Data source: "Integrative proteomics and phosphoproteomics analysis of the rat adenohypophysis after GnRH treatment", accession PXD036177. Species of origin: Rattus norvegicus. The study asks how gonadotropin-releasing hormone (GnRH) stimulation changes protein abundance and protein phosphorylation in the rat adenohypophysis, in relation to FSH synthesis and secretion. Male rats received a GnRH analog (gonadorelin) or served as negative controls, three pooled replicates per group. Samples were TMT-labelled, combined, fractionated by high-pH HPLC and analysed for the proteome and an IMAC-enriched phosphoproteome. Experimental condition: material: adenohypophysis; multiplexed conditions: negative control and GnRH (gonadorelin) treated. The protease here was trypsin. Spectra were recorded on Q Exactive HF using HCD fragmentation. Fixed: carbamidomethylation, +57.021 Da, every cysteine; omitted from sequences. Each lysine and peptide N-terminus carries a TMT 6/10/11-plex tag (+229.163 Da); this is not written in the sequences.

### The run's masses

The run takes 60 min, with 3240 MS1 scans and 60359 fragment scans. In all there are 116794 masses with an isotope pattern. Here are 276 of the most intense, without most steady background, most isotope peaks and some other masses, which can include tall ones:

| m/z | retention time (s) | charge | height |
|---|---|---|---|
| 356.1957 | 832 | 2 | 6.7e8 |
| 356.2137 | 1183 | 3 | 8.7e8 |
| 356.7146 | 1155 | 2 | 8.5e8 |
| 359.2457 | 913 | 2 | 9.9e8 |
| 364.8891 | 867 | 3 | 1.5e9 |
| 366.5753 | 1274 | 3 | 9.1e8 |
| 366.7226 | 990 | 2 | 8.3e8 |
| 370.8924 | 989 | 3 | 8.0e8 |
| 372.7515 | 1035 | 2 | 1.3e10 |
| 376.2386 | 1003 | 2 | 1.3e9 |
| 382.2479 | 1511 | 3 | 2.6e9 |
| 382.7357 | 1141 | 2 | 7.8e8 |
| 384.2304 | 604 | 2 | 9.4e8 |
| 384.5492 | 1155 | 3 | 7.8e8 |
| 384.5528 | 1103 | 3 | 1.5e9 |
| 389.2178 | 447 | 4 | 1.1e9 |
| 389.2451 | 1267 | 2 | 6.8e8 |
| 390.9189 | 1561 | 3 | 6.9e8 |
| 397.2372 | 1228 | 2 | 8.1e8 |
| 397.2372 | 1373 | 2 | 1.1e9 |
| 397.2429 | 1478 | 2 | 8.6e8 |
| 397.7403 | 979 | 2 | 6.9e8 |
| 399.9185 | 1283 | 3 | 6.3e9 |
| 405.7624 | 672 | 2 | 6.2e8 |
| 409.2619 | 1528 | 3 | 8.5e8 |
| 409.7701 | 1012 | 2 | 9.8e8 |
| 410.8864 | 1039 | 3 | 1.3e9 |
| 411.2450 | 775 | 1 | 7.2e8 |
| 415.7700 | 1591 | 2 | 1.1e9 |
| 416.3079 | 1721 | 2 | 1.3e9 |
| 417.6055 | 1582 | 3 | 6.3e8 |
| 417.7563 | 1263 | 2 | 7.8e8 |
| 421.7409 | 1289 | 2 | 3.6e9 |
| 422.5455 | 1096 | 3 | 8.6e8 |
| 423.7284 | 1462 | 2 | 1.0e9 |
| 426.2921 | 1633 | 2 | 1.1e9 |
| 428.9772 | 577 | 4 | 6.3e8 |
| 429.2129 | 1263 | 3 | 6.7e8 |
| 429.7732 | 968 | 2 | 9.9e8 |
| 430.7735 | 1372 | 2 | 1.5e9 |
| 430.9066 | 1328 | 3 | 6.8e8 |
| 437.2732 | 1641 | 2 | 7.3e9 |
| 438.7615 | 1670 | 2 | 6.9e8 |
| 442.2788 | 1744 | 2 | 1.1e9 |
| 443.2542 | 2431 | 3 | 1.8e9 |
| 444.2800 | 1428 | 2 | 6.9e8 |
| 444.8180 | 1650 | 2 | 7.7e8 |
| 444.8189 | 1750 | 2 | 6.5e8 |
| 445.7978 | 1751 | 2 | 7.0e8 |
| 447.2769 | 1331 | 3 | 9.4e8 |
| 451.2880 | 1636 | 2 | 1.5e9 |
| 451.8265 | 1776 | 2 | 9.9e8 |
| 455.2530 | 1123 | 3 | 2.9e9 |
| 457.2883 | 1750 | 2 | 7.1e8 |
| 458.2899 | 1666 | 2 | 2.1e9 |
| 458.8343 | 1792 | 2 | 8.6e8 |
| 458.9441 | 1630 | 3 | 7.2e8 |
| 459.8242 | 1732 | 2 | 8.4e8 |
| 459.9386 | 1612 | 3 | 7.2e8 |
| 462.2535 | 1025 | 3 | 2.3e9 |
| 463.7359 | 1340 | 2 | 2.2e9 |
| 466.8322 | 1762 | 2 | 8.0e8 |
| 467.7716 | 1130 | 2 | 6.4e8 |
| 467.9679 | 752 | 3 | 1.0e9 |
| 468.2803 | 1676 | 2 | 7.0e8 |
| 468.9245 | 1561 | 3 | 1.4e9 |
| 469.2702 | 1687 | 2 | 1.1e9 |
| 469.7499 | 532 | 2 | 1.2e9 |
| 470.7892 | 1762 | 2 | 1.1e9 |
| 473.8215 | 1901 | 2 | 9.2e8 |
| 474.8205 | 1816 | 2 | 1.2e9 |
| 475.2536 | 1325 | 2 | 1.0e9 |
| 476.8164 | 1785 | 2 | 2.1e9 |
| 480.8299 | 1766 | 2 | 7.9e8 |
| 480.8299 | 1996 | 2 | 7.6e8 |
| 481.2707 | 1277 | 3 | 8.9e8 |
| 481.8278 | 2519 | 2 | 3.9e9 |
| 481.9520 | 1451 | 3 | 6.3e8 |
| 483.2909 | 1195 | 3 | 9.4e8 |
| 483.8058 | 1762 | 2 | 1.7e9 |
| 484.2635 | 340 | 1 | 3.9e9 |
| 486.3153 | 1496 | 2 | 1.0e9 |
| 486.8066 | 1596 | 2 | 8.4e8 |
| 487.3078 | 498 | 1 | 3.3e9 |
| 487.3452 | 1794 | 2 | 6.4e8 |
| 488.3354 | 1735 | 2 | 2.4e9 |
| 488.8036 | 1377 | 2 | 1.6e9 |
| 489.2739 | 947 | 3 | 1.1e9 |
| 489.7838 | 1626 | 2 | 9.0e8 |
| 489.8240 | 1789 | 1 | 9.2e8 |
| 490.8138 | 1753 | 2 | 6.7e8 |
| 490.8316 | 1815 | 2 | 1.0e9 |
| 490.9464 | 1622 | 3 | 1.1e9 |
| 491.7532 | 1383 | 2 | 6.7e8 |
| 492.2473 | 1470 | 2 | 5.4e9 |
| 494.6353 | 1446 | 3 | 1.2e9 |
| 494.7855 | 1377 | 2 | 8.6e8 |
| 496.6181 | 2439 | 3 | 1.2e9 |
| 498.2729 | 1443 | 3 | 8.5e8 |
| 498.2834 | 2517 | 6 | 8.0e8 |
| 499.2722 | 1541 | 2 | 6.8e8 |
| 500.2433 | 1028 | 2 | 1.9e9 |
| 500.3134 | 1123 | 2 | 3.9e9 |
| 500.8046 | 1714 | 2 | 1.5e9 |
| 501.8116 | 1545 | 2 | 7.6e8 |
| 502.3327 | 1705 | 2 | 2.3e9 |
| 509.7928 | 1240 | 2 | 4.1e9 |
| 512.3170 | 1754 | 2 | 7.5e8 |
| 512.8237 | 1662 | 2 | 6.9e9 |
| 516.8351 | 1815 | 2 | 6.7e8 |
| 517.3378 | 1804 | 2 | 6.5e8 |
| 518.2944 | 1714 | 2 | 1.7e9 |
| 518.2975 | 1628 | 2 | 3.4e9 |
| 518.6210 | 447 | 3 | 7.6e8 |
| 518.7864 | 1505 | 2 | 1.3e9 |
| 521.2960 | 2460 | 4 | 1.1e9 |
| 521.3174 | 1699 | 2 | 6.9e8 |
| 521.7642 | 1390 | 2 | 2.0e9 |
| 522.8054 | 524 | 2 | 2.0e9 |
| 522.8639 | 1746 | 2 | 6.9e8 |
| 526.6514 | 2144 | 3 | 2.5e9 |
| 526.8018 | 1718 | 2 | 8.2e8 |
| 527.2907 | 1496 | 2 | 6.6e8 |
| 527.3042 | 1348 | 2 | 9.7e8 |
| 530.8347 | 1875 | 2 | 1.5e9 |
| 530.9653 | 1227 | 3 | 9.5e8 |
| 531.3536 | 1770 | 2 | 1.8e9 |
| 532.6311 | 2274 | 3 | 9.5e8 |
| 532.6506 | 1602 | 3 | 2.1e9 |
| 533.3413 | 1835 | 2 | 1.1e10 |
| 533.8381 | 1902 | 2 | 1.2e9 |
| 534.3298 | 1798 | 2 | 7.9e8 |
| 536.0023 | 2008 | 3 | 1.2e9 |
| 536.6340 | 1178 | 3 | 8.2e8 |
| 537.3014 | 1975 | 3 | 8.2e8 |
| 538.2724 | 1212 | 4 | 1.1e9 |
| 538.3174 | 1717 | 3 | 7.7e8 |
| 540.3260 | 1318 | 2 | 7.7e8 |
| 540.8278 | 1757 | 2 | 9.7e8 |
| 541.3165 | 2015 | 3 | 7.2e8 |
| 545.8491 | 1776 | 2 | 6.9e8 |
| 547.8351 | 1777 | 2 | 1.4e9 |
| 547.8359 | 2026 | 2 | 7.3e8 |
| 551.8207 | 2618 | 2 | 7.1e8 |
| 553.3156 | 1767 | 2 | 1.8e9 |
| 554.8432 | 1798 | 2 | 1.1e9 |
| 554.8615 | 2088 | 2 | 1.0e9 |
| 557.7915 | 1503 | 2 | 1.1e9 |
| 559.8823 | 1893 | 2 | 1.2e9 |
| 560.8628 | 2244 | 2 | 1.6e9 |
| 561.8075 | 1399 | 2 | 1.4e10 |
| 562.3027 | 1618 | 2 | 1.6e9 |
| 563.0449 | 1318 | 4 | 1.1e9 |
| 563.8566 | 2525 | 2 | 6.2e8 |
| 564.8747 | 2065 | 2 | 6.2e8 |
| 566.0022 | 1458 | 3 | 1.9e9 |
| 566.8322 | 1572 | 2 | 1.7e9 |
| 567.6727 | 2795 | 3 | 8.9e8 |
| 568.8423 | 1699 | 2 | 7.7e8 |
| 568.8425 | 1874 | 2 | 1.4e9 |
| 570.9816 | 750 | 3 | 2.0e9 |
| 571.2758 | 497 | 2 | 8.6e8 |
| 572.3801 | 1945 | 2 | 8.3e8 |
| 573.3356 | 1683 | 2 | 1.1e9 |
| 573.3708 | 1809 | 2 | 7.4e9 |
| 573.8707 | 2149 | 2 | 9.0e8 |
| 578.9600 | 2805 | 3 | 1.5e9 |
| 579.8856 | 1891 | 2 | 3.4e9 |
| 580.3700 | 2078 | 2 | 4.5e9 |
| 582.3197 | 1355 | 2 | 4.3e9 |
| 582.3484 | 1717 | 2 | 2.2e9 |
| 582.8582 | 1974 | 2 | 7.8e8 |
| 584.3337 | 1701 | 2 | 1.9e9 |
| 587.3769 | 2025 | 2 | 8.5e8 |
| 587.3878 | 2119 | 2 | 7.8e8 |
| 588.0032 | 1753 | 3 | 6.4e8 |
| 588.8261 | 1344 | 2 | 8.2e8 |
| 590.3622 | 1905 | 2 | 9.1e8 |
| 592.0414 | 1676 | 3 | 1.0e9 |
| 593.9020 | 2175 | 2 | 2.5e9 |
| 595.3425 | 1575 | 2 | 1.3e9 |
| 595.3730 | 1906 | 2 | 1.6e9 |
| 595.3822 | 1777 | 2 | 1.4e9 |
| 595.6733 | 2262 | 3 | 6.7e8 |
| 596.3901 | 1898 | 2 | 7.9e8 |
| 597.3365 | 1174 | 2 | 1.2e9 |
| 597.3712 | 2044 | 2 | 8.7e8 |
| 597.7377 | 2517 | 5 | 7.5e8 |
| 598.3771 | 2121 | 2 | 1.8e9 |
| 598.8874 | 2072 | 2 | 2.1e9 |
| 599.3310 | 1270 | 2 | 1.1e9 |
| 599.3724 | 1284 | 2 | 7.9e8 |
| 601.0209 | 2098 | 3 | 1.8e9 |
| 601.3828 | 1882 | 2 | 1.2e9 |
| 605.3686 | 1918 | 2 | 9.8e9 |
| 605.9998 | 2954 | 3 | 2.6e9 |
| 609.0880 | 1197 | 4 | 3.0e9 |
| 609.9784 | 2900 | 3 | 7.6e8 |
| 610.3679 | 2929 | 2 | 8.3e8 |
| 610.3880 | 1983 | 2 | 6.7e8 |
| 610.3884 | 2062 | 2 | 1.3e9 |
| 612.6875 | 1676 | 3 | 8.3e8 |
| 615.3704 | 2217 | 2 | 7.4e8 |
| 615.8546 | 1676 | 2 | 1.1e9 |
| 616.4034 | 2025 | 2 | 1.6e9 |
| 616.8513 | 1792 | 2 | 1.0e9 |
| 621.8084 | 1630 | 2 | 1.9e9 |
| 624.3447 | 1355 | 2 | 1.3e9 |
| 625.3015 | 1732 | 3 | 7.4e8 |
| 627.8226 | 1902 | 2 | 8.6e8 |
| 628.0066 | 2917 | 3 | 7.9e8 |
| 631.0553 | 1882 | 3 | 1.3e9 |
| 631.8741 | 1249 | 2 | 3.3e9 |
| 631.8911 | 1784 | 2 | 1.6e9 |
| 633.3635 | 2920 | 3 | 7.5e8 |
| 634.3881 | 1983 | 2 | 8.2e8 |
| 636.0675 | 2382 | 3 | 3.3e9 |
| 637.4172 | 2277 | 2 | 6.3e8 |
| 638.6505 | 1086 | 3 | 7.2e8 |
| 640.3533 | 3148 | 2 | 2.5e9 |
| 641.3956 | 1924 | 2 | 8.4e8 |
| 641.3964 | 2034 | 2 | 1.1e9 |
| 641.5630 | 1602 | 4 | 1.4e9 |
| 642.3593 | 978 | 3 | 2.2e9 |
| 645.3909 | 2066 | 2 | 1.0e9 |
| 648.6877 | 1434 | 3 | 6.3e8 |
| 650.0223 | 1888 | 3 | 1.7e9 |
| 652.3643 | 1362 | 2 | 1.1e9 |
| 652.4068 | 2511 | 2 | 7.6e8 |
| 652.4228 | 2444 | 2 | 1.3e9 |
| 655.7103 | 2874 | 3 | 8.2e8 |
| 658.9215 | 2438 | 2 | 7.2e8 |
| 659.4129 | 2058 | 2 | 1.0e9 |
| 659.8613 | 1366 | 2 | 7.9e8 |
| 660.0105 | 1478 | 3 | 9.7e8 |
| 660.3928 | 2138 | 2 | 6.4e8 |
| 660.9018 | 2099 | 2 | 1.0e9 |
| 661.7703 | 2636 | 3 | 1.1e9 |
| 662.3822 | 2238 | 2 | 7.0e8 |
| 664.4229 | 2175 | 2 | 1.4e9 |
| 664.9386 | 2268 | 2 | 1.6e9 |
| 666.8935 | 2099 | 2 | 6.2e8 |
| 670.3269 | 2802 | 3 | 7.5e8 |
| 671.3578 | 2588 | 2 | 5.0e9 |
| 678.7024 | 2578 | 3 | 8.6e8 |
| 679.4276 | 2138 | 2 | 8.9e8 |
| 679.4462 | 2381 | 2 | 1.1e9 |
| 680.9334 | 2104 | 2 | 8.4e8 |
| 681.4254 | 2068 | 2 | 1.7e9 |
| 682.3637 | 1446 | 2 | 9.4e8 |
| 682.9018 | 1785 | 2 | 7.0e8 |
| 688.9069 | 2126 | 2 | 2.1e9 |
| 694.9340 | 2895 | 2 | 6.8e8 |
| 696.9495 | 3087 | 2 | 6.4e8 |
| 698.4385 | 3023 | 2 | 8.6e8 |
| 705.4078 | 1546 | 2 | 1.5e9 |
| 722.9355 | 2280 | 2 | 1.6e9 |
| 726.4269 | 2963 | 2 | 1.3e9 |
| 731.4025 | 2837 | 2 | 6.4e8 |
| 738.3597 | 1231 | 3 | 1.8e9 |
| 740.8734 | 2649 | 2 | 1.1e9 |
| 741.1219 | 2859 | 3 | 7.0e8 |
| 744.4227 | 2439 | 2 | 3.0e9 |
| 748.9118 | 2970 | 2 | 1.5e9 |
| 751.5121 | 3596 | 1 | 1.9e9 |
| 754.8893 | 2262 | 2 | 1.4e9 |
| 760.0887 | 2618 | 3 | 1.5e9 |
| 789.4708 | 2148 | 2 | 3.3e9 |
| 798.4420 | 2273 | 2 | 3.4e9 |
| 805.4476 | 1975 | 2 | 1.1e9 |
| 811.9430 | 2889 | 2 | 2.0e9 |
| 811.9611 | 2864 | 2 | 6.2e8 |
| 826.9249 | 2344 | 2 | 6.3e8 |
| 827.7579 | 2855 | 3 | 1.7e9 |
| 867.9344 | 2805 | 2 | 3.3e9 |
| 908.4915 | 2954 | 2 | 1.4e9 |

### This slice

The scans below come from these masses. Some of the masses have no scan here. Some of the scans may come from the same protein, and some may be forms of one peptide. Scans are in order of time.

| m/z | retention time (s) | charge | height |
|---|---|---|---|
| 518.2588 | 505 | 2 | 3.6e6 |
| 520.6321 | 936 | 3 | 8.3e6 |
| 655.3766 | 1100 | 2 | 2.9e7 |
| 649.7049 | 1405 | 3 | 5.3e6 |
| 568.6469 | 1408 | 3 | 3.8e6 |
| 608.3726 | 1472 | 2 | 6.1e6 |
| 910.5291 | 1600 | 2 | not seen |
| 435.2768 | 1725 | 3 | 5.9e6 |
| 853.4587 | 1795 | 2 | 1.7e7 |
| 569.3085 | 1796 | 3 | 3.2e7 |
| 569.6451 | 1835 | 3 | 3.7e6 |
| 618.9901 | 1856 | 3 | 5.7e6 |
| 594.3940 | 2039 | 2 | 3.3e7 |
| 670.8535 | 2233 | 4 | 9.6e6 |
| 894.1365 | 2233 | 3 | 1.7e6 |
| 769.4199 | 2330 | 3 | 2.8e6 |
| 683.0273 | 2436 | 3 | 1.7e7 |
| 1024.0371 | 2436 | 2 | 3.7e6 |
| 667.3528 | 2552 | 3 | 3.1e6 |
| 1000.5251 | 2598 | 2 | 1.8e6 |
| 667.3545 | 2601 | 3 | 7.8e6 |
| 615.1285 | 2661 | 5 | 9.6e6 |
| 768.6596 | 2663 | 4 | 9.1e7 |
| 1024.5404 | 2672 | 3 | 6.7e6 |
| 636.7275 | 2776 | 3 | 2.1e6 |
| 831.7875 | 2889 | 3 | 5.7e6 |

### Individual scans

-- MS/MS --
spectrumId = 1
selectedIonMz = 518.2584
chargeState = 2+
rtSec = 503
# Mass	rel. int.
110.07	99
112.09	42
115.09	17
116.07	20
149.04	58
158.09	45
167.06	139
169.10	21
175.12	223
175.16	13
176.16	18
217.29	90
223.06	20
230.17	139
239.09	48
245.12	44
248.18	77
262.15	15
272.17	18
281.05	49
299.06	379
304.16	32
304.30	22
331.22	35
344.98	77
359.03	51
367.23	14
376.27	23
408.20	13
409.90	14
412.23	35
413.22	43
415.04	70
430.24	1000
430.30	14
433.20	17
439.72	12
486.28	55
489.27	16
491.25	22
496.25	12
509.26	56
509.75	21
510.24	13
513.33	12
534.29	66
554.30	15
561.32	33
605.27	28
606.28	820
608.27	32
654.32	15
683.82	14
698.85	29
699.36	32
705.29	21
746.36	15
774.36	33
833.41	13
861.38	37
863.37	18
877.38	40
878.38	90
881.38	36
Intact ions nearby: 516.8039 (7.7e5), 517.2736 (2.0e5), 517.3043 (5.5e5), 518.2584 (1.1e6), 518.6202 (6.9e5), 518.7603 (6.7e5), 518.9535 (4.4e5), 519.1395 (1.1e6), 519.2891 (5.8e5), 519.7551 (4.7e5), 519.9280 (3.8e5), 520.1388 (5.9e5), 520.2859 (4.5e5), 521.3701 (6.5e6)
First choice: TCDPASR
Reliability: 0.95
From: DNA (cytosine-5)-methyltransferase 1 (Dnmt1, Q9Z330)
Fragment assignments: 112.09 immonium R-NH3; 158.09 y1-NH3; 169.10 internal-PA; 175.12 y1; 230.17 tag ion; 245.12 y2-NH3; 262.15 y2; 331.22 b1; 412.23 y4-H2O; 413.22 y4-NH3; 430.24 y4; 491.25 b2; 509.26 precursor-H2O^2; 509.75 precursor-NH3^2; 606.28 b3; 774.36 b5

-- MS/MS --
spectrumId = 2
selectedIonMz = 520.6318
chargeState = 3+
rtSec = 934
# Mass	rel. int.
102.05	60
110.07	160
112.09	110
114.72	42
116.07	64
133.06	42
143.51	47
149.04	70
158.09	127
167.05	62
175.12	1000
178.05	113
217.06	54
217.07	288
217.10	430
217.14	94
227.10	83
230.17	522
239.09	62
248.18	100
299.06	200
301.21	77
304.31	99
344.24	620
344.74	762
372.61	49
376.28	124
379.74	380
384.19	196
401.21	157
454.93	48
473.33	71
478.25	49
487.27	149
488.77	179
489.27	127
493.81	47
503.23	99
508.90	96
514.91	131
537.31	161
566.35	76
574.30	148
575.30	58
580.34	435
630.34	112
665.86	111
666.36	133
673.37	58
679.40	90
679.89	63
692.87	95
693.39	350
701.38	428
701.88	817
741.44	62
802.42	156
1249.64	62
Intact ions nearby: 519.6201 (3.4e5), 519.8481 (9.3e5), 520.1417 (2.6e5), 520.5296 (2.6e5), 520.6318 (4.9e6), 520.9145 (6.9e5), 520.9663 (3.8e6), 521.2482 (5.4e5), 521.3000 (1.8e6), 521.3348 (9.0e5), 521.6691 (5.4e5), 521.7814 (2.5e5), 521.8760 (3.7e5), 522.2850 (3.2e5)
First choice: AGESVEKPER
Reliability: 0.99
From: DNA (cytosine-5)-methyltransferase 1 (Dnmt1, Q9Z330)
Fragment assignments: 102.05 immonium E; 112.09 immonium R-NH3; 158.09 y1-NH3; 175.12 y1; 230.17 tag ion; 301.21 b1; 379.74 y4^2; 384.19 y3-NH3; 401.21 y3; 487.27 b3; 537.31 y7^2; 574.30 b4; 580.34 b7^2; 630.34 y9^2; 673.37 b5; 693.39 b9^2; 741.44 y4-NH3; 802.42 b6

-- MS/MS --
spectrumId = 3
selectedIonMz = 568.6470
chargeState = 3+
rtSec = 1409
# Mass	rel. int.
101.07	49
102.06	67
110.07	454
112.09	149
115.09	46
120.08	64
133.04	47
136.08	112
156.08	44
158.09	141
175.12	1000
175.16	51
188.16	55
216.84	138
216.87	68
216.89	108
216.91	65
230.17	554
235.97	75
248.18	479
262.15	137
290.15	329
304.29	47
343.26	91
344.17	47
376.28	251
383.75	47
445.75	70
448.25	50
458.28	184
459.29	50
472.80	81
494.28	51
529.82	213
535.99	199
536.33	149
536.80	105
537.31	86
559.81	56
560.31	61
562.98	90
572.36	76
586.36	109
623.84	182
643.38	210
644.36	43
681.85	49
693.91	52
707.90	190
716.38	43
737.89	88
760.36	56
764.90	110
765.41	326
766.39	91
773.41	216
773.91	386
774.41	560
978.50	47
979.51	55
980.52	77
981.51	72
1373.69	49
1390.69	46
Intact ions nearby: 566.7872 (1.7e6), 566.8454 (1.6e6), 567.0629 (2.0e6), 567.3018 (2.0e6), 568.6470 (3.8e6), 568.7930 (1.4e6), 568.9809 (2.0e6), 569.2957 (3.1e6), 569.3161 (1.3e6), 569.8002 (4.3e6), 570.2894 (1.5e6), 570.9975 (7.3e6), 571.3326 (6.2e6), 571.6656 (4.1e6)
First choice: LDKENLNEDR
Reliability: 0.90
From: UPF3B, regulator of nonsense mediated mRNA decay (Upf3b, A0A0U1RRP3)
Fragment assignments: 102.06 immonium E; 112.09 immonium R-NH3; 158.09 y1-NH3; 175.12 y1; 230.17 tag ion; 290.15 y2; 343.26 b1; 458.28 b2; 472.80 b4^2; 529.82 b5^2; 562.98 precursor-NH3^3; 586.36 b6^2; 623.84 y8^2; 643.38 b7^2; 707.90 b8^2; 716.38 internal-DKEN; 760.36 y6; 765.41 b9^2

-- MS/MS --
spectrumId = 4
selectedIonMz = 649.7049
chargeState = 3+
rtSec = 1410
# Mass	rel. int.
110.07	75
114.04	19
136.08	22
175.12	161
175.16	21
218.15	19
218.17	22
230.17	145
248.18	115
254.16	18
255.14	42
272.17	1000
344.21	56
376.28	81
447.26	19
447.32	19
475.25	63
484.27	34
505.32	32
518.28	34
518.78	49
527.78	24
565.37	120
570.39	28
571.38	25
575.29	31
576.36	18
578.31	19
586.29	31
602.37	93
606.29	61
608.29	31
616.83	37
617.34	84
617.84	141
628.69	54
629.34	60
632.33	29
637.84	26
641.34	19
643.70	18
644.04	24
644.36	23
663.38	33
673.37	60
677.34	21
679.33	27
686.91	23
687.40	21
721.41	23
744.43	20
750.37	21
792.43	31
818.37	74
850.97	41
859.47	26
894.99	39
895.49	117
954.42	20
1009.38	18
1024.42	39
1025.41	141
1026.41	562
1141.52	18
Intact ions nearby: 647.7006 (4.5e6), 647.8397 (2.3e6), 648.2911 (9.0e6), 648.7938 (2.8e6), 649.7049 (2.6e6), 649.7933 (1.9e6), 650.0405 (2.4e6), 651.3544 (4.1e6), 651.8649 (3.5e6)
First choice: TEN[Deamidated]QDGKIPEK
Reliability: 0.80
From: Secretogranin-3 (Scg3, P47868), if the peptide is right
Fragment assignments: 230.17 tag ion; 376.28 y1; 505.32 y2; 565.37 y6^2; 575.29 b3; 602.37 y3; 616.83 b7^2; 643.70 precursor-H2O^3; 673.37 b8^2; 686.91 y8^2; 744.43 y9^2; 818.37 b5

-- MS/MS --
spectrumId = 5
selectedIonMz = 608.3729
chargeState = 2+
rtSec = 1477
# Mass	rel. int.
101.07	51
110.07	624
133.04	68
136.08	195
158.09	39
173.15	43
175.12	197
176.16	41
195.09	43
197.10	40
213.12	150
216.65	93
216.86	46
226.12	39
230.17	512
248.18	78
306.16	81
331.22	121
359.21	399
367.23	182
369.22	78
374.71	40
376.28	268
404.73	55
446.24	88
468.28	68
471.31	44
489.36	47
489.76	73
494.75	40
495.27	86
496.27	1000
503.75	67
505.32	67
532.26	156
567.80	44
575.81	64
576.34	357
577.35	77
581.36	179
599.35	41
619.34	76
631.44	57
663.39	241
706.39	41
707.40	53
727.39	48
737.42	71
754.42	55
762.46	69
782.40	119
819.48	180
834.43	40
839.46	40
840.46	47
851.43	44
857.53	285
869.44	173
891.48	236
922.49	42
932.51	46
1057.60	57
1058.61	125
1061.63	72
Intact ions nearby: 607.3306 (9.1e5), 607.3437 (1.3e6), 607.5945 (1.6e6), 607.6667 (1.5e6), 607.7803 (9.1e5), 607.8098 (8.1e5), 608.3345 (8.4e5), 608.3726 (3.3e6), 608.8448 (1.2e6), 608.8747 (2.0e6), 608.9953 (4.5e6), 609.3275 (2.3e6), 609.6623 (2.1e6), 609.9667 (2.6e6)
First choice: EPEAAIK
Reliability: 0.85
From: DNA (cytosine-5)-methyltransferase 1 (Dnmt1, Q9Z330)
Fragment assignments: 230.17 tag ion; 331.22 a1; 359.21 b1; 376.28 y1; 489.36 y2; 631.44 y4; 727.39 b5; 840.46 b6; 857.53 y6

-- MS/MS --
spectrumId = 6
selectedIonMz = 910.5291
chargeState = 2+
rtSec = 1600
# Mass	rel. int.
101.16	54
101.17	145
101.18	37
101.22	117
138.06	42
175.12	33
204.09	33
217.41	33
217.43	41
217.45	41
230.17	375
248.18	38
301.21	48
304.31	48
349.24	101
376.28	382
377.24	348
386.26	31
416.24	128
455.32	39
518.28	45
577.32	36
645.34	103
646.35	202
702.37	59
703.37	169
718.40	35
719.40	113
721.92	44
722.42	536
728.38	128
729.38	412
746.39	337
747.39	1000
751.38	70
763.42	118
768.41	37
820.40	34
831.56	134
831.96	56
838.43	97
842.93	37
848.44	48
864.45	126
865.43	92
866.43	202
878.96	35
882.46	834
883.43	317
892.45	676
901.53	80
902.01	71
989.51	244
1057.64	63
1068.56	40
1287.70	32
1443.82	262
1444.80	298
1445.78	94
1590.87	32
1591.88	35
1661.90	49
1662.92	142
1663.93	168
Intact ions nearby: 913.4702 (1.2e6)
First choice: FPKPEGSQDK
Reliability: 0.95
From: Secretogranin-3 (Scg3, P47868)
Fragment assignments: 230.17 tag ion; 349.24 a1; 376.28 y1; 377.24 b1; 722.42 y9^2; 746.39 y5-NH3; 763.42 y5; 831.56 b3; 892.45 y6; 901.53 precursor-H2O^2; 902.01 precursor-NH3^2; 989.51 y7; 1057.64 b5; 1443.82 y9; 1444.80 b9

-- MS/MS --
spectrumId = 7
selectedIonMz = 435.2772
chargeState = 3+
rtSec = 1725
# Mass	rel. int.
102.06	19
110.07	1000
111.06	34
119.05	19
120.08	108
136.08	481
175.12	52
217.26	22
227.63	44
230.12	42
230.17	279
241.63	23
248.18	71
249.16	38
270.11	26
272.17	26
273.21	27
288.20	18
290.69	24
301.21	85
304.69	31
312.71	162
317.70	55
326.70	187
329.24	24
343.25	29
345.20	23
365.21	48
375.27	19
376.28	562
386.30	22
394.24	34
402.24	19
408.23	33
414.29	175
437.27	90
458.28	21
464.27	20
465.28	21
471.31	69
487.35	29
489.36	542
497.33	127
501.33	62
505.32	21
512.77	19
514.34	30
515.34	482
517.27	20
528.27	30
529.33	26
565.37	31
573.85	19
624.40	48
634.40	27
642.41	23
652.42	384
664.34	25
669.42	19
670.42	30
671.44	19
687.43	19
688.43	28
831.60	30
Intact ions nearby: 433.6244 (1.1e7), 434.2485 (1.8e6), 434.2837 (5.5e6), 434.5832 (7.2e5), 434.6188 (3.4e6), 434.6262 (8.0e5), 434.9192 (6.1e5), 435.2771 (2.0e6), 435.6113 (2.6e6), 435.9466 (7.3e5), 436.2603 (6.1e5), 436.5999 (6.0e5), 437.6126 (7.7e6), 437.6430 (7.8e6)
First choice: AITHYLK
Reliability: 0.85
From: Interferon-induced protein with tetratricopeptide repeats 1 (Ifit1, F1LPS6)
Fragment assignments: 110.07 immonium H; 136.08 immonium Y; 230.17 tag ion; 273.21 a1; 301.21 b1; 317.70 b4-H2O^2; 326.70 b4^2; 376.28 y1; 408.23 b5^2; 414.29 b2; 489.36 y2; 497.33 b3-H2O; 515.34 b3; 652.42 y3

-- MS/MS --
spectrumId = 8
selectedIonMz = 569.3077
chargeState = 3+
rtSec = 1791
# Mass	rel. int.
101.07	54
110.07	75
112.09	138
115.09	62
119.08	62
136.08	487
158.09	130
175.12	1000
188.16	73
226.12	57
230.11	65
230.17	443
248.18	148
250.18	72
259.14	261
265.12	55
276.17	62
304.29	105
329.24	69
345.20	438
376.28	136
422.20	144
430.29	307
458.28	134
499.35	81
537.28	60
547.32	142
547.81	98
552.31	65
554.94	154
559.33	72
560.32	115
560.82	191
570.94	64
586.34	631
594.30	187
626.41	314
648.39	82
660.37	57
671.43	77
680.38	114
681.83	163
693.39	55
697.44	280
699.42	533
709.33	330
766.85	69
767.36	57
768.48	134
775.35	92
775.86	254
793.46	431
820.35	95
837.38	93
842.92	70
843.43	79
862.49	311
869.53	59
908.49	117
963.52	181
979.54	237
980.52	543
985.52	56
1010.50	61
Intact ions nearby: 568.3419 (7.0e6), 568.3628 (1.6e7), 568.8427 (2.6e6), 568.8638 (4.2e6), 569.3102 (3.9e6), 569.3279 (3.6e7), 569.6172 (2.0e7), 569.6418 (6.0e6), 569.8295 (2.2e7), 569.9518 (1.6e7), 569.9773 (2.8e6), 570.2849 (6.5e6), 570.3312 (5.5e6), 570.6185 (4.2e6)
First choice: VTPVAATQDGFTNR
Reliability: 0.98
From: Secretogranin-3 (Scg3, P47868)
Fragment assignments: 101.07 immonium Q; 112.09 immonium R-NH3; 158.09 y1-NH3; 175.12 y1; 230.17 tag ion; 329.24 b1; 430.29 b2; 499.35 a3; 537.28 y4; 594.30 y5; 626.41 b4; 697.44 b5; 709.33 y6; 768.48 b6; 820.35 y7-NH3; 837.38 y7; 869.53 b7

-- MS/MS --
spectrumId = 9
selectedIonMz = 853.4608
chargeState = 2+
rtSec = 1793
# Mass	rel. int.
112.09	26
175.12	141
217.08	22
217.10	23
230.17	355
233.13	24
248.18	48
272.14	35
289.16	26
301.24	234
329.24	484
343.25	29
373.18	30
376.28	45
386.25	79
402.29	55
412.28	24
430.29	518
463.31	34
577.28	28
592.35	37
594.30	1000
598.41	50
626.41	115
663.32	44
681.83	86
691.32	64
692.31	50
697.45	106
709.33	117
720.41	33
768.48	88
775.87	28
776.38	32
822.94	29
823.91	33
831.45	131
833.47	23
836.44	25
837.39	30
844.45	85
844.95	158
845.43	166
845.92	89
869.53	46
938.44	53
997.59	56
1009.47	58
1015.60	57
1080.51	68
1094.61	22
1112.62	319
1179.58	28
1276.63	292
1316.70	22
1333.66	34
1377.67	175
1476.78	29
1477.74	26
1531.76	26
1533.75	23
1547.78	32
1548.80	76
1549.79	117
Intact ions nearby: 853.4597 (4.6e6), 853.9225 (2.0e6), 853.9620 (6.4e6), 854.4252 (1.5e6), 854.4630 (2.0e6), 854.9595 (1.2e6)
The same neutral mass as scan 8, in a different charge state and at about the same time. Recurring here: that scan's b4, b5, b6, b7, y1, y5, y6 and y7.
First choice: VTPVAATQDGFTNR
Reliability: 0.99
From: Secretogranin-3 (Scg3, P47868)
Fragment assignments: 112.09 immonium R-NH3; 175.12 y1; 230.17 tag ion; 272.14 y2-NH3; 289.16 y2; 301.24 a1; 329.24 b1; 373.18 y3-NH3; 402.29 a2; 412.28 b2-H2O; 430.29 b2; 577.28 y5-NH3; 594.30 y5; 598.41 a4; 626.41 b4; 691.32 y6-H2O; 692.31 y6-NH3; 697.45 b5; 709.33 y6; 768.48 b6; 837.39 y7; 844.45 precursor-H2O^2; 844.95 precursor-NH3^2; 869.53 b7; 938.44 y8; 997.59 b8; 1009.47 y9; 1080.51 y10; 1094.61 b9-H2O; 1112.62 b9; 1179.58 y11; 1276.63 y12; 1316.70 b11; 1377.67 y13

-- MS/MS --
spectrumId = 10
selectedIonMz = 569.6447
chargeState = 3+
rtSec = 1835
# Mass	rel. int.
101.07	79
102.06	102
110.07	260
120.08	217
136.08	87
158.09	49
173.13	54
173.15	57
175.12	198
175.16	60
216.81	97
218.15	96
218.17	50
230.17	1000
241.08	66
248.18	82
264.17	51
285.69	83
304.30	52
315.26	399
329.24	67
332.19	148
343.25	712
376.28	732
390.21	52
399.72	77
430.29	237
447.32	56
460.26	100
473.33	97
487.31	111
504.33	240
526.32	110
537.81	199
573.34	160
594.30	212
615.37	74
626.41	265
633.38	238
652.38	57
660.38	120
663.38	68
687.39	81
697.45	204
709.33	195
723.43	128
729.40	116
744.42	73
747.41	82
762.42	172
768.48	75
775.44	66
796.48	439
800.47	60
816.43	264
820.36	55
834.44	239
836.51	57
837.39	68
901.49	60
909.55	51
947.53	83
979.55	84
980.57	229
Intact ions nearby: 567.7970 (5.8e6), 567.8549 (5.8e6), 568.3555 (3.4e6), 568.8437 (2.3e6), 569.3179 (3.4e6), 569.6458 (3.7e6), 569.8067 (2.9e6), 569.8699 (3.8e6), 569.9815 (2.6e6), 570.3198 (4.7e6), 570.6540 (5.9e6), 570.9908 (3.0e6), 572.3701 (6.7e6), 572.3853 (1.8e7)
First choice: VTPVAATQDGFTNR at M+1
Reliability: 0.99
From: Secretogranin-3 (Scg3, P47868)
Fragment assignments: 101.07 immonium Q; 120.08 immonium F; 158.09 y1-NH3; 175.12 y1; 230.17 tag ion; 329.24 b1; 390.21 y3; 430.29 b2; 594.30 y5; 626.41 b4; 697.45 b5; 709.33 y6; 768.48 b6; 820.36 y7-NH3; 837.39 y7; 980.57 b8-NH3

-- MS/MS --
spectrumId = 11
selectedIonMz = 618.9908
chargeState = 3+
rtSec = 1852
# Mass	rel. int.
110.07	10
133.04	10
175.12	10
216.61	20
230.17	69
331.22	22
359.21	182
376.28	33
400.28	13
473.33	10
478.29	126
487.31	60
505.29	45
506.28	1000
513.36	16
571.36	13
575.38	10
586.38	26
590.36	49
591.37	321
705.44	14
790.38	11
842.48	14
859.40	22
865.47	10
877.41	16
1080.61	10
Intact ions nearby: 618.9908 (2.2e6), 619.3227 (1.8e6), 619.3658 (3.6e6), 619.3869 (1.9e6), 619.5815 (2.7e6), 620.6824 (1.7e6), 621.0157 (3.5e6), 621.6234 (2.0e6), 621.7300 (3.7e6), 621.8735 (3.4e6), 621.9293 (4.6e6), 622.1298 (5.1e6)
First choice: SENTESICSLEK
Reliability: 0.90
From: UPF3B, regulator of nonsense mediated mRNA decay (Upf3b, A0A0U1RRP3)
Fragment assignments: 133.04 immonium C(cam); 230.17 tag ion; 376.28 y1; 487.31 y2-H2O; 705.44 y4; 790.38 b5; 859.40 b6-H2O; 865.47 y5; 877.41 b6

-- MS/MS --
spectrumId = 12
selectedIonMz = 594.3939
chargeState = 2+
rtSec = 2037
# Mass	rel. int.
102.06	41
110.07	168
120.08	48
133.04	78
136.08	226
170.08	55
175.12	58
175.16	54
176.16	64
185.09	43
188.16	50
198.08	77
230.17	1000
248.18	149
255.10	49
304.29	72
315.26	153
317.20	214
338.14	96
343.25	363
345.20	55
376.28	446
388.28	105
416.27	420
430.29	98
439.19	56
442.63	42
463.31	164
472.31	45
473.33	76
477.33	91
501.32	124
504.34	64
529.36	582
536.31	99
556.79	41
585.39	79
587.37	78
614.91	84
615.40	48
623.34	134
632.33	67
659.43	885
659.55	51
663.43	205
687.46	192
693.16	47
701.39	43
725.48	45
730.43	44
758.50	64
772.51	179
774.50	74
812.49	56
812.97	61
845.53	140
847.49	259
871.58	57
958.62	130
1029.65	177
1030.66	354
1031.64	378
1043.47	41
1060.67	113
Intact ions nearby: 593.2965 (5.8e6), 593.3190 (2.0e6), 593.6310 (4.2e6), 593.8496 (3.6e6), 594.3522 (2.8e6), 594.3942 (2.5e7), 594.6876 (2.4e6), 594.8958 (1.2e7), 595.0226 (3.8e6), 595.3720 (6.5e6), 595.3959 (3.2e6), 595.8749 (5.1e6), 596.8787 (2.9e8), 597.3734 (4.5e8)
First choice: SVLPVSK
Reliability: 0.90
From: RCG40012, isoform CRA_a (Pgm2l1, A6I6M0)
Fragment assignments: 230.17 tag ion; 317.20 b1; 376.28 y1; 388.28 a2; 416.27 b2; 463.31 y2; 529.36 b3; 585.39 precursor-H2O^2; 659.43 y4; 725.48 b5; 772.51 y5; 871.58 y6

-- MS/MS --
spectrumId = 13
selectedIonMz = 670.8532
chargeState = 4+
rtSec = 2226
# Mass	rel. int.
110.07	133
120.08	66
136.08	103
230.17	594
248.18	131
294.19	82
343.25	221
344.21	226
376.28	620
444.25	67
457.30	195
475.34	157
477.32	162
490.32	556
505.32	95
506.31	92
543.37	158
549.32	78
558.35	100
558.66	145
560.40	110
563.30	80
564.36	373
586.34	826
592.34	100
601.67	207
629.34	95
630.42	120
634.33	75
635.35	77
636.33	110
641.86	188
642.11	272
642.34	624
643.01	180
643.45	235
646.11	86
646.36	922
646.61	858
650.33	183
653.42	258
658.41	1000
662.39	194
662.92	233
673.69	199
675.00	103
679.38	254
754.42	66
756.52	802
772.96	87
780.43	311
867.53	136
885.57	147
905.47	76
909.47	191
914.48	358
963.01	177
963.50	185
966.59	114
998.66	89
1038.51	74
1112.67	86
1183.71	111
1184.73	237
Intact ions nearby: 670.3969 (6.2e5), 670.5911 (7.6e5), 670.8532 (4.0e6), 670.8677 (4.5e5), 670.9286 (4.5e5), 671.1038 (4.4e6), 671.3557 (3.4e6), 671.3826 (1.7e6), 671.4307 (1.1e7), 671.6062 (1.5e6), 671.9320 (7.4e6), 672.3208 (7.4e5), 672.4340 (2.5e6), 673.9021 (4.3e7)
First choice: LFPAPPEKS[Phospho]HEETDSTK
Reliability: 0.95
From: Secretogranin-3 (Scg3, P47868)
Fragment assignments: 110.07 immonium H; 120.08 immonium F; 230.17 tag ion; 343.25 b1; 376.28 y1; 477.32 y2; 490.32 b2; 564.36 y3; 634.33 b12^3; 646.36 precursor-H3PO4^4; 646.61 precursor-H3PO4^4 iso1; 658.41 b4; 675.00 y13^3; 679.38 y4; 772.96 b10-H3PO4^2; 780.43 y5; 909.47 y6; 914.48 y12-H3PO4^2; 963.01 y13-H3PO4^2; 1038.51 y7

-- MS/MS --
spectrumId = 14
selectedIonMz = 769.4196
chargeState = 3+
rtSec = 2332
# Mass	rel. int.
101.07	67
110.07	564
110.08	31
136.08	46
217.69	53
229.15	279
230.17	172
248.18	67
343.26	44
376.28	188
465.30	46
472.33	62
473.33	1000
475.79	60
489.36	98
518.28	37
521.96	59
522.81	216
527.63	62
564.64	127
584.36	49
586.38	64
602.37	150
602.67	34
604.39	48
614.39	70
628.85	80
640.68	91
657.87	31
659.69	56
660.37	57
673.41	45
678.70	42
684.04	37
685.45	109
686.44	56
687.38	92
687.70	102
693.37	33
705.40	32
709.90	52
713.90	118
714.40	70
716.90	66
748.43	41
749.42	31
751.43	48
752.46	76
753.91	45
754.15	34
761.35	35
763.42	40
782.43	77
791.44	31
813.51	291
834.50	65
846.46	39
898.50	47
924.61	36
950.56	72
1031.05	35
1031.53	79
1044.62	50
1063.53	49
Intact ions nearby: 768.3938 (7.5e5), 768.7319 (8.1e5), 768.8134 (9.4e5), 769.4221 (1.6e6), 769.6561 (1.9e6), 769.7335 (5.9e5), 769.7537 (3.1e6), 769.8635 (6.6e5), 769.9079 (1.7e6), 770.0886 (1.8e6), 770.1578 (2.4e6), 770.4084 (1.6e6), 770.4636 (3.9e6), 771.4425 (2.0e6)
First choice: KVQDDPDGLHQLDGTPL
Reliability: 0.80
From: Secretogranin-3 (Scg3, P47868), if the peptide is right
Fragment assignments: 101.07 immonium Q; 110.07 immonium H; 229.15 y2; 230.17 tag ion; 465.30 b4^2; 522.81 b5^2; 628.85 b7^2; 713.90 b9^2; 763.42 precursor-H2O^3; 782.43 b10^2; 846.46 b11^2; 1031.05 b15-NH3^2; 1044.62 b5

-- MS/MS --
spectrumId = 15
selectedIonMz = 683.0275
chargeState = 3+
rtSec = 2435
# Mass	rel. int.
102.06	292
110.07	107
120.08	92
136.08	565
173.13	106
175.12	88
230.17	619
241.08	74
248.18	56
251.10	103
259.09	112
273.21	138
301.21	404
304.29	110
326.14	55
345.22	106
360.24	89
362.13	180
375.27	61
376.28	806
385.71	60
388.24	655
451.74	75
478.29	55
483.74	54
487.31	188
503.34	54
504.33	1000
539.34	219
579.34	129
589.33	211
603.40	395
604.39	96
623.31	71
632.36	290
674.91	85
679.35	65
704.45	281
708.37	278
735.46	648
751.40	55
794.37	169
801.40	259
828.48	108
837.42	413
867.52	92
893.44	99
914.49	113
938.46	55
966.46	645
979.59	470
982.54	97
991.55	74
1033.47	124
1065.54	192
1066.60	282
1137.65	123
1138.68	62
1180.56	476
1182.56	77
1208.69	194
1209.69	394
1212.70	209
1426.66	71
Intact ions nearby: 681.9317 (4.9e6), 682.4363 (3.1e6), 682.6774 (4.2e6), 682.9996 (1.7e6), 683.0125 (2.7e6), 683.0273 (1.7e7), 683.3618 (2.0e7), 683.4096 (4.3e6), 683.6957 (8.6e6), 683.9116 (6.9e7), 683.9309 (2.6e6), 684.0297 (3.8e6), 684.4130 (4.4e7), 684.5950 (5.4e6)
First choice: FTTEEEVDYTVQK
Reliability: 0.99
From: Cysteine desulfurase (Nfs1, Q99P39)
Fragment assignments: 102.06 immonium E; 120.08 immonium F; 136.08 immonium Y; 230.17 tag ion; 241.08 internal-EE-H2O; 259.09 internal-EE; 376.28 y1; 478.29 b2; 487.31 y2-NH3; 504.33 y2; 579.34 b3; 603.40 y3; 704.45 y4; 708.37 b4; 837.42 b5; 867.52 y5; 938.46 a6; 966.46 b6; 982.54 y6; 1065.54 b7; 1180.56 b8; 1426.66 b10-H2O

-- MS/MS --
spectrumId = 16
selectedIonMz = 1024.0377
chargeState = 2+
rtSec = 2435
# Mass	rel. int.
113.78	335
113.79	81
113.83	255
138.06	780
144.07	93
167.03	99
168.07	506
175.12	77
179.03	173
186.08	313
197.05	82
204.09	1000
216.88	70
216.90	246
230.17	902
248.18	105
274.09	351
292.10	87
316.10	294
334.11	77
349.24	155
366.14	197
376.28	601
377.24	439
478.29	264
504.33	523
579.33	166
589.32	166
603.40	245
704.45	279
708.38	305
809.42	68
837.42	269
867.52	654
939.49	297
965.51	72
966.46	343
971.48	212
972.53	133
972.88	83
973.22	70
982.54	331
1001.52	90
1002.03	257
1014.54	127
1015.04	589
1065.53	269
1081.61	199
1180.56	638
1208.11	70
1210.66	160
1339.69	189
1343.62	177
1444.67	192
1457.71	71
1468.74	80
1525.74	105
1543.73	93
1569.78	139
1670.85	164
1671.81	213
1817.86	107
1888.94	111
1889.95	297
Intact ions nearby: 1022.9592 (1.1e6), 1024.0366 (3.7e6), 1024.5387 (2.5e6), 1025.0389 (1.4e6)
The same neutral mass as scan 15, in a different charge state and at about the same time. The peaks in common include that scan's b7, b8, y1, y2, y3, y4, y5 and y6.
First choice: FTTEEEVDYTVQK
Reliability: 0.99
From: Cysteine desulfurase (Nfs1, Q99P39)
Fragment assignments: 230.17 tag ion; 349.24 a1; 376.28 y1; 377.24 b1; 478.29 b2; 504.33 y2; 579.33 b3; 603.40 y3; 704.45 y4; 708.38 b4; 809.42 a5; 837.42 b5; 867.52 y5; 965.51 y6-NH3; 966.46 b6; 982.54 y6; 1015.04 precursor-H2O^2; 1065.53 b7; 1081.61 y7; 1180.56 b8; 1210.66 y8; 1339.69 y9; 1343.62 b9; 1444.67 b10; 1468.74 y10; 1525.74 b11-H2O; 1543.73 b11; 1569.78 y11; 1670.85 y12

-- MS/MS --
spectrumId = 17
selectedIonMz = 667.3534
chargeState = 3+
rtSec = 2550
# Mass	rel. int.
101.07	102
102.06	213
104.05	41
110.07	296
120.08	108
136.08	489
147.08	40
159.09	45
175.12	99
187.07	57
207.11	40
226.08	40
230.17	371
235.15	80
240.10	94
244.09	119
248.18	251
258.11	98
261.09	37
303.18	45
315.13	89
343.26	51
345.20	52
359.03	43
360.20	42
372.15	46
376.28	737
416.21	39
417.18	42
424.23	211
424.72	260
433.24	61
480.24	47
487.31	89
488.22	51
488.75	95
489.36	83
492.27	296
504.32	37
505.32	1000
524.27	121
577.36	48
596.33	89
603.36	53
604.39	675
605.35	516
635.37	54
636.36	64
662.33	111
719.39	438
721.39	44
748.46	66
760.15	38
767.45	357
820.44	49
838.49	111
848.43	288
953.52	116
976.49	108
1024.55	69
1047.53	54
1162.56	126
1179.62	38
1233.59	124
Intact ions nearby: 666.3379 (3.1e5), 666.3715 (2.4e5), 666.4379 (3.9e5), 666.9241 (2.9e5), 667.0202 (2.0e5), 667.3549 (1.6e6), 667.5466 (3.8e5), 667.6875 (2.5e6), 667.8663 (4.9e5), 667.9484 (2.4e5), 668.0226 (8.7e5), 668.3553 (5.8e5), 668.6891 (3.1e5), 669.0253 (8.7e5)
First choice: DFINQ[Deamidated]QADAYVEK
Reliability: 0.98
From: Secretogranin-3 (Scg3, P47868)
Fragment assignments: 101.07 immonium Q; 102.06 immonium E; 120.08 immonium F; 136.08 immonium Y; 187.07 internal-AD; 230.17 tag ion; 244.09 internal-NQ[Deamidated]; 258.11 internal-Q[Deamidated]Q; 315.13 internal-QAD; 345.20 b1; 372.15 internal-NQ[Deamidated]Q; 376.28 y1; 487.31 y2-H2O; 492.27 b2; 505.32 y2; 577.36 a3; 604.39 y3; 605.35 b3; 719.39 b4; 767.45 y4; 820.44 a5; 838.49 y5; 848.43 b5; 953.52 y6; 976.49 b6; 1024.55 y7; 1047.53 b7; 1162.56 b8; 1233.59 b9

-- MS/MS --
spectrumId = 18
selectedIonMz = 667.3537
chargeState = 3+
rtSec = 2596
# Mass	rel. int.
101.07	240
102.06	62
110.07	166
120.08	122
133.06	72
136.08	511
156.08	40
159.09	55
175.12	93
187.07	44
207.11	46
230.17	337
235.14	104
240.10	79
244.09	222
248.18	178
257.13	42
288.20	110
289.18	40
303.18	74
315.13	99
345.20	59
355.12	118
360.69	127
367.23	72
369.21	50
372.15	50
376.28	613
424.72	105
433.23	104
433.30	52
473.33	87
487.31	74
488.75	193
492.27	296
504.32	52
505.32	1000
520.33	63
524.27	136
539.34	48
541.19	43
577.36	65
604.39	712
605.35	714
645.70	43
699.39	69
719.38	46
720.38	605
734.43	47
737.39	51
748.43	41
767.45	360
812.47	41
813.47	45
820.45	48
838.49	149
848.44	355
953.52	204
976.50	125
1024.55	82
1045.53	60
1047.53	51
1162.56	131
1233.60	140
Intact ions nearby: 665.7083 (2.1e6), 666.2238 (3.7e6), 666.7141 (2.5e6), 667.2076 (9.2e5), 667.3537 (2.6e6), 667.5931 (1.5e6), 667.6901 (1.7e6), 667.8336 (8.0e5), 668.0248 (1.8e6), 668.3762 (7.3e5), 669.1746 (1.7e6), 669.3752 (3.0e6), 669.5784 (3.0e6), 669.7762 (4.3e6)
The same precursor as scan 17. A modification may sit on another residue here, which would move the fragments between the two sites. Recurring here: scan 17's b9, y1, y2, y3, y4, y5, y6 and y7.
First choice: DFIN[Deamidated]QQADAYVEK
Reliability: 0.99
From: Secretogranin-3 (Scg3, P47868)
Fragment assignments: 101.07 immonium Q; 102.06 immonium E; 120.08 immonium F; 136.08 immonium Y; 187.07 internal-AD; 230.17 tag ion; 244.09 internal-N[Deamidated]Q; 257.13 internal-QQ; 315.13 internal-QAD; 345.20 b1; 372.15 internal-N[Deamidated]QQ; 376.28 y1; 487.31 y2-H2O; 492.27 b2; 505.32 y2; 577.36 a3; 604.39 y3; 605.35 b3; 720.38 b4; 767.45 y4; 838.49 y5; 848.44 b5; 953.52 y6; 976.50 b6; 1024.55 y7; 1047.53 b7; 1162.56 b8; 1233.60 b9

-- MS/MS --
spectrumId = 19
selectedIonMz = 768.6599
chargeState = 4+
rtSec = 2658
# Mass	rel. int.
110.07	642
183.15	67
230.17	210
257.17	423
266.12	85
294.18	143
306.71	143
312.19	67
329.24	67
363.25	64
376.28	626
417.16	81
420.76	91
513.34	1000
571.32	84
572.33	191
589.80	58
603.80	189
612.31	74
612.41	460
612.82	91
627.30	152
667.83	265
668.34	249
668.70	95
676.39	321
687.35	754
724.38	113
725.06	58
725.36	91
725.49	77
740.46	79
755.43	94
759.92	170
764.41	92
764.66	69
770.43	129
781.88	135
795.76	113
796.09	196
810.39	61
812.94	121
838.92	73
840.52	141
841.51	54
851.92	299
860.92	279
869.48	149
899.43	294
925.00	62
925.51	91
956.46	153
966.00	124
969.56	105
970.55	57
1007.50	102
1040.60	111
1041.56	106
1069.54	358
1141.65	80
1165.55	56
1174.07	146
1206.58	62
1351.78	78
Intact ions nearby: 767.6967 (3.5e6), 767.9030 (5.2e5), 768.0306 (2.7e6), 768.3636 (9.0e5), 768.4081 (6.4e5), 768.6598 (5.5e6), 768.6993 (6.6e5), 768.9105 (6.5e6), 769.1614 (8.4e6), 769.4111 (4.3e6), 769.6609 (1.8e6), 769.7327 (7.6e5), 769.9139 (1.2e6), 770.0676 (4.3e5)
First choice: VQDDPDGLHQLDGTPLTAEDIVHK
Reliability: 0.99
From: Secretogranin-3 (Scg3, P47868)
Fragment assignments: 110.07 immonium H; 230.17 tag ion; 257.17 y2^2; 266.12 internal-HQ; 294.18 internal-TPL-H2O; 306.71 y3^2; 312.19 internal-TPL; 329.24 b1; 363.25 y4^2; 376.28 y1; 417.16 internal-TAED; 420.76 y5^2; 513.34 y2; 571.32 y8^2; 572.33 b3; 603.80 b9^2; 612.41 y3; 627.30 internal-PLTAED; 667.83 b10^2; 676.39 y10^2; 687.35 b4; 724.38 b11^2; 725.06 y18^3; 725.49 y4; 755.43 y12^2; 764.41 precursor-NH3^4; 764.66 precursor-NH3^4 iso1; 781.88 b12^2; 795.76 y20^3; 796.09 y20^3 iso1; 810.39 b13^2; 812.94 y13^2; 840.52 y5; 851.92 b14-H2O^2; 860.92 b14^2; 869.48 y14^2; 899.43 b6; 925.00 y15-NH3^2; 925.51 y15-NH3^2 iso1; 956.46 b7; 966.00 b16^2; 969.56 y6; 1007.50 b17-H2O^2; 1040.60 y7; 1069.54 b8; 1141.65 y8; 1165.55 b20-NH3^2; 1174.07 b20^2; 1206.58 b9; 1351.78 y10

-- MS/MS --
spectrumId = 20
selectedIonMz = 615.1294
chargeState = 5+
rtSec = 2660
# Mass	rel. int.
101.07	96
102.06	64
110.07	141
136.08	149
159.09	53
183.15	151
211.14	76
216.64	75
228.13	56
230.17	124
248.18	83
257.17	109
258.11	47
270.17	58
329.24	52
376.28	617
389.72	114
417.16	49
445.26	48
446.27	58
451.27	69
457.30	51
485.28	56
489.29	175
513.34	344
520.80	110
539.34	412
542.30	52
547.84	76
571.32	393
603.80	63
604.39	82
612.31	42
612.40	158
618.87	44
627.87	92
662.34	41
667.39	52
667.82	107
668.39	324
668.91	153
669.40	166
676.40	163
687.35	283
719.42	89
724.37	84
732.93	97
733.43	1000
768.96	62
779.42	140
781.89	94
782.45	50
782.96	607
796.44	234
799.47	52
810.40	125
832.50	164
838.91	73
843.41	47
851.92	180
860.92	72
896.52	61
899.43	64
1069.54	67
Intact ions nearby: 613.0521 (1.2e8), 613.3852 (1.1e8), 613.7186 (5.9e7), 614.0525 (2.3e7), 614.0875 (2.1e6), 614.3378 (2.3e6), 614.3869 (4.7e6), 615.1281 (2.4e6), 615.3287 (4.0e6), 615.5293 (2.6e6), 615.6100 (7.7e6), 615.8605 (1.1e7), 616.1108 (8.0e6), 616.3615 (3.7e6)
The same neutral mass as scan 19, at another charge and at about the same time. Shared peaks include scan 19's b13^2, b14^2, y1, y2, y2^2, y3, y8^2 and y10^2.
First choice: VQDDPDGLHQLDGTPLTAEDIVHK
Reliability: 0.99
From: Secretogranin-3 (Scg3, P47868)
Fragment assignments: 101.07 immonium Q; 102.06 immonium E; 110.07 immonium H; 183.15 internal-PL-CO; 211.14 internal-PL; 230.17 tag ion; 257.17 y2^2; 329.24 b1; 376.28 y1; 417.16 internal-TAED; 451.27 y10^3; 457.30 b2; 485.28 y6^2; 513.34 y2; 520.80 y7^2; 542.30 y13^3; 571.32 y8^2; 603.80 b9^2; 612.40 y3; 618.87 y9-H2O^2; 627.87 y9^2; 667.39 y10-H2O^2; 676.40 y10^2; 687.35 b4; 724.37 b11^2; 781.89 b12^2; 810.40 b13^2; 851.92 b14-H2O^2; 860.92 b14^2; 899.43 b6; 1069.54 b8

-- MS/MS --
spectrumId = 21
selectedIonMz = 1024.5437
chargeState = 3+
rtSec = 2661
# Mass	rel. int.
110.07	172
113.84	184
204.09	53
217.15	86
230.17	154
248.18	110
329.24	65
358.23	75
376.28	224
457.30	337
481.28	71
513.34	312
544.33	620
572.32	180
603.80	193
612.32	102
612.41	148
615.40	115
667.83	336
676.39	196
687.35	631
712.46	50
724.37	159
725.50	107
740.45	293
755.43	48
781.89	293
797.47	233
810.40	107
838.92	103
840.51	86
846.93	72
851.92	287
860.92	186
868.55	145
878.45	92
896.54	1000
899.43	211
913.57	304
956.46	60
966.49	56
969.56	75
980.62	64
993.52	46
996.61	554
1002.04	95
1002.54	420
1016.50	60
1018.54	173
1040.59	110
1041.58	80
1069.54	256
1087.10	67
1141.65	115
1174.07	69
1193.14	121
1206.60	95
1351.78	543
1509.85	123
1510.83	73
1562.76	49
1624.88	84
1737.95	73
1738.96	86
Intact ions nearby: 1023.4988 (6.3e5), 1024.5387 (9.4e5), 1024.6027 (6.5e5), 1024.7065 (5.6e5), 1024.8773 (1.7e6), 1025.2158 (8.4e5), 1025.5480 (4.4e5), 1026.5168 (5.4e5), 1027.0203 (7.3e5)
The same neutral mass as scan 19, at another charge and at about the same time. Recurring here: that scan's y3, y5, y6, y7, y8, y10, y10^2 and y12^2.
First choice: VQDDPDGLHQLDGTPLTAEDIVHK
Reliability: 0.99
From: Secretogranin-3 (Scg3, P47868)
Fragment assignments: 110.07 immonium H; 230.17 tag ion; 329.24 b1; 376.28 y1; 457.30 b2; 513.34 y2; 544.33 a3; 572.32 b3; 603.80 b9^2; 612.41 y3; 667.83 b10^2; 676.39 y10^2; 687.35 b4; 724.37 b11^2; 755.43 y12^2; 781.89 b12^2; 810.40 b13^2; 840.51 y5; 851.92 b14-H2O^2; 860.92 b14^2; 899.43 b6; 956.46 b7; 969.56 y6; 993.52 y16-NH3^2; 1002.04 y16^2; 1018.54 precursor-H2O^3; 1040.59 y7; 1069.54 b8; 1087.10 y18^2; 1141.65 y8; 1174.07 b20^2; 1193.14 y20^2; 1206.60 b9; 1351.78 y10; 1509.85 y12; 1562.76 b12; 1624.88 y13; 1737.95 y14; 1738.96 y14 iso1

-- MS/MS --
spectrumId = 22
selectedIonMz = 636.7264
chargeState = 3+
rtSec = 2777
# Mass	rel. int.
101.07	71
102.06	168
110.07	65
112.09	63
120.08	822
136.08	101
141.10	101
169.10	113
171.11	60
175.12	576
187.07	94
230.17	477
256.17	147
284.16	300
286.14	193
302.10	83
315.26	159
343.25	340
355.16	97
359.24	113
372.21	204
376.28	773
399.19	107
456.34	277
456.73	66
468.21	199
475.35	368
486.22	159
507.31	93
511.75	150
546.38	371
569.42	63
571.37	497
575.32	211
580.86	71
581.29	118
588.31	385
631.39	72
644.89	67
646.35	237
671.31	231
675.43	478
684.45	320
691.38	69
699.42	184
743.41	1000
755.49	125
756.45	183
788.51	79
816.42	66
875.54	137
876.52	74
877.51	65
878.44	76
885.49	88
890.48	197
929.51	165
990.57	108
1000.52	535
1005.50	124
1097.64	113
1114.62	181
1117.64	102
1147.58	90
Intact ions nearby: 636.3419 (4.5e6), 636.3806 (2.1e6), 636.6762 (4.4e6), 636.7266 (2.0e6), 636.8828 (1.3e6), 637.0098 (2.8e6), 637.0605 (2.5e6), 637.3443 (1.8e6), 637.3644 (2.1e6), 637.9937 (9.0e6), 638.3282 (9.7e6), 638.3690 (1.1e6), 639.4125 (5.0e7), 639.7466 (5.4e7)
First choice: KVTLMEQLMK
Reliability: 0.70
From: RCG40012, isoform CRA_a (Pgm2l1, A6I6M0), if the peptide is right
Fragment assignments: 101.07 immonium Q; 102.06 immonium E; 230.17 tag ion; 359.24 y1-NH3; 376.28 y1; 507.31 y2; 580.86 b6^2; 644.89 b7^2; 877.51 y5

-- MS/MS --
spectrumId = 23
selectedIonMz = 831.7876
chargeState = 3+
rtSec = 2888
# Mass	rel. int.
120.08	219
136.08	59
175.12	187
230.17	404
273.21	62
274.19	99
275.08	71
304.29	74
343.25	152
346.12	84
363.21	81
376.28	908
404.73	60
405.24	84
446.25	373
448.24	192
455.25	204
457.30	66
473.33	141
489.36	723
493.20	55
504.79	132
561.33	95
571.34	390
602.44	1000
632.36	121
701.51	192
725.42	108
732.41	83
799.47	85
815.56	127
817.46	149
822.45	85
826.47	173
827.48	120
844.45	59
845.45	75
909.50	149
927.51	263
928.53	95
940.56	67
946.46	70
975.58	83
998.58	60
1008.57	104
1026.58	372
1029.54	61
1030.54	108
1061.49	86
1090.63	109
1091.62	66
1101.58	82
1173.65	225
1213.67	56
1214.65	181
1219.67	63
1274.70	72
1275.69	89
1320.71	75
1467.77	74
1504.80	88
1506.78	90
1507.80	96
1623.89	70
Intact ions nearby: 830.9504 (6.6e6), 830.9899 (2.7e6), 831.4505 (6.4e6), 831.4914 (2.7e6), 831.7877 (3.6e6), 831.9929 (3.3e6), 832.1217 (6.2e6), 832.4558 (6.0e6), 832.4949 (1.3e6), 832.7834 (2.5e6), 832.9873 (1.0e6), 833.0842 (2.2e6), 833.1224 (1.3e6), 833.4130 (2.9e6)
First choice: LNNPGTTVFTEDCNVLLK
Reliability: 0.99
From: DNA (cytosine-5)-methyltransferase 1 (Dnmt1, Q9Z330)
Fragment assignments: 120.08 immonium F; 230.17 tag ion; 275.08 internal-CN; 343.25 b1; 346.12 internal-TED; 376.28 y1; 457.30 b2; 489.36 y2; 571.34 b3; 602.44 y3; 701.51 y4; 725.42 b5; 815.56 y5; 826.47 b6; 909.50 b7-H2O; 927.51 b7; 975.58 y6; 998.58 a8; 1008.57 b8-H2O; 1026.58 b8; 1173.65 b9; 1219.67 y8; 1274.70 b10; 1275.69 b10 iso1; 1320.71 y9; 1467.77 y10

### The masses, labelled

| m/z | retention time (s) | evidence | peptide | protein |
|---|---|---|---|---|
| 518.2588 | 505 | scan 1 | TCDPASR | Dnmt1 |
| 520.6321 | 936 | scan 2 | AGESVEKPER | Dnmt1 |
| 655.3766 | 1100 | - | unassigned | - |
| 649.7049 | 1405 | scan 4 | TEN[Deamidated]QDGKIPEK (uncertain) | Scg3, if the peptide is right |
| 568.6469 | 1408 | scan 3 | LDKENLNEDR | Upf3b |
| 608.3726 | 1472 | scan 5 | EPEAAIK | Dnmt1 |
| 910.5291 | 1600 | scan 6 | FPKPEGSQDK | Scg3 |
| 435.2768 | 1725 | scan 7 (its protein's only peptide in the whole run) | AITHYLK | Ifit1 (rests on one peptide) |
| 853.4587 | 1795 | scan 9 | VTPVAATQDGFTNR | Scg3 |
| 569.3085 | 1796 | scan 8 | VTPVAATQDGFTNR | Scg3 |
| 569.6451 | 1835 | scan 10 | VTPVAATQDGFTNR at M+1 | Scg3 |
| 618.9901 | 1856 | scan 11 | SENTESICSLEK | Upf3b |
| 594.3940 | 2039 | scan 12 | SVLPVSK | Pgm2l1 |
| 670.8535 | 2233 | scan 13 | LFPAPPEKS[Phospho]HEETDSTK | Scg3 |
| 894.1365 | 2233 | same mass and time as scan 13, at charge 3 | LFPAPPEKS[Phospho]HEETDSTK | Scg3 |
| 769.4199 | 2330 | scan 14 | KVQDDPDGLHQLDGTPL (uncertain) | Scg3, if the peptide is right |
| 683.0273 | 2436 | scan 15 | FTTEEEVDYTVQK | Nfs1 |
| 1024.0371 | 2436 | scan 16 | FTTEEEVDYTVQK | Nfs1 |
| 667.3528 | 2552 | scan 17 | DFINQ[Deamidated]QADAYVEK | Scg3 |
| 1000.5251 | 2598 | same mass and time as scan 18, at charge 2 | DFIN[Deamidated]QQADAYVEK | Scg3 |
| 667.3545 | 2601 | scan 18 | DFIN[Deamidated]QQADAYVEK | Scg3 |
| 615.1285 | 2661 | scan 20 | VQDDPDGLHQLDGTPLTAEDIVHK | Scg3 |
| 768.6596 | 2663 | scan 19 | VQDDPDGLHQLDGTPLTAEDIVHK | Scg3 |
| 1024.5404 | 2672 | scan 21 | VQDDPDGLHQLDGTPLTAEDIVHK | Scg3 |
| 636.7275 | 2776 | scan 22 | KVTLMEQLMK (uncertain) | Pgm2l1, if the peptide is right |
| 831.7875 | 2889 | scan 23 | LNNPGTTVFTEDCNVLLK | Dnmt1 |

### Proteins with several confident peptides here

- Scans 1, 2, 5 and 23: 4 peptides of DNA (cytosine-5)-methyltransferase 1 (Dnmt1, Q9Z330). These scans cover residues 211-220, 1134-1140, 1184-1201 and 1488-1494 of its 1622 residues.
- Scans 3 and 11: 2 peptides of UPF3B, regulator of nonsense mediated mRNA decay (Upf3b, A0A0U1RRP3). These scans cover residues 304-313 and 409-420 of its 485 residues.
- Scans 6, 8, 9, 10, 13, 17, 18, 19, 20 and 21: 5 peptides of Secretogranin-3 (Scg3, P47868). These scans cover residues 23-32, 134-157, 233-246, 357-373 and 441-453 of its 471 residues. Scans 4 and 14 may belong here too.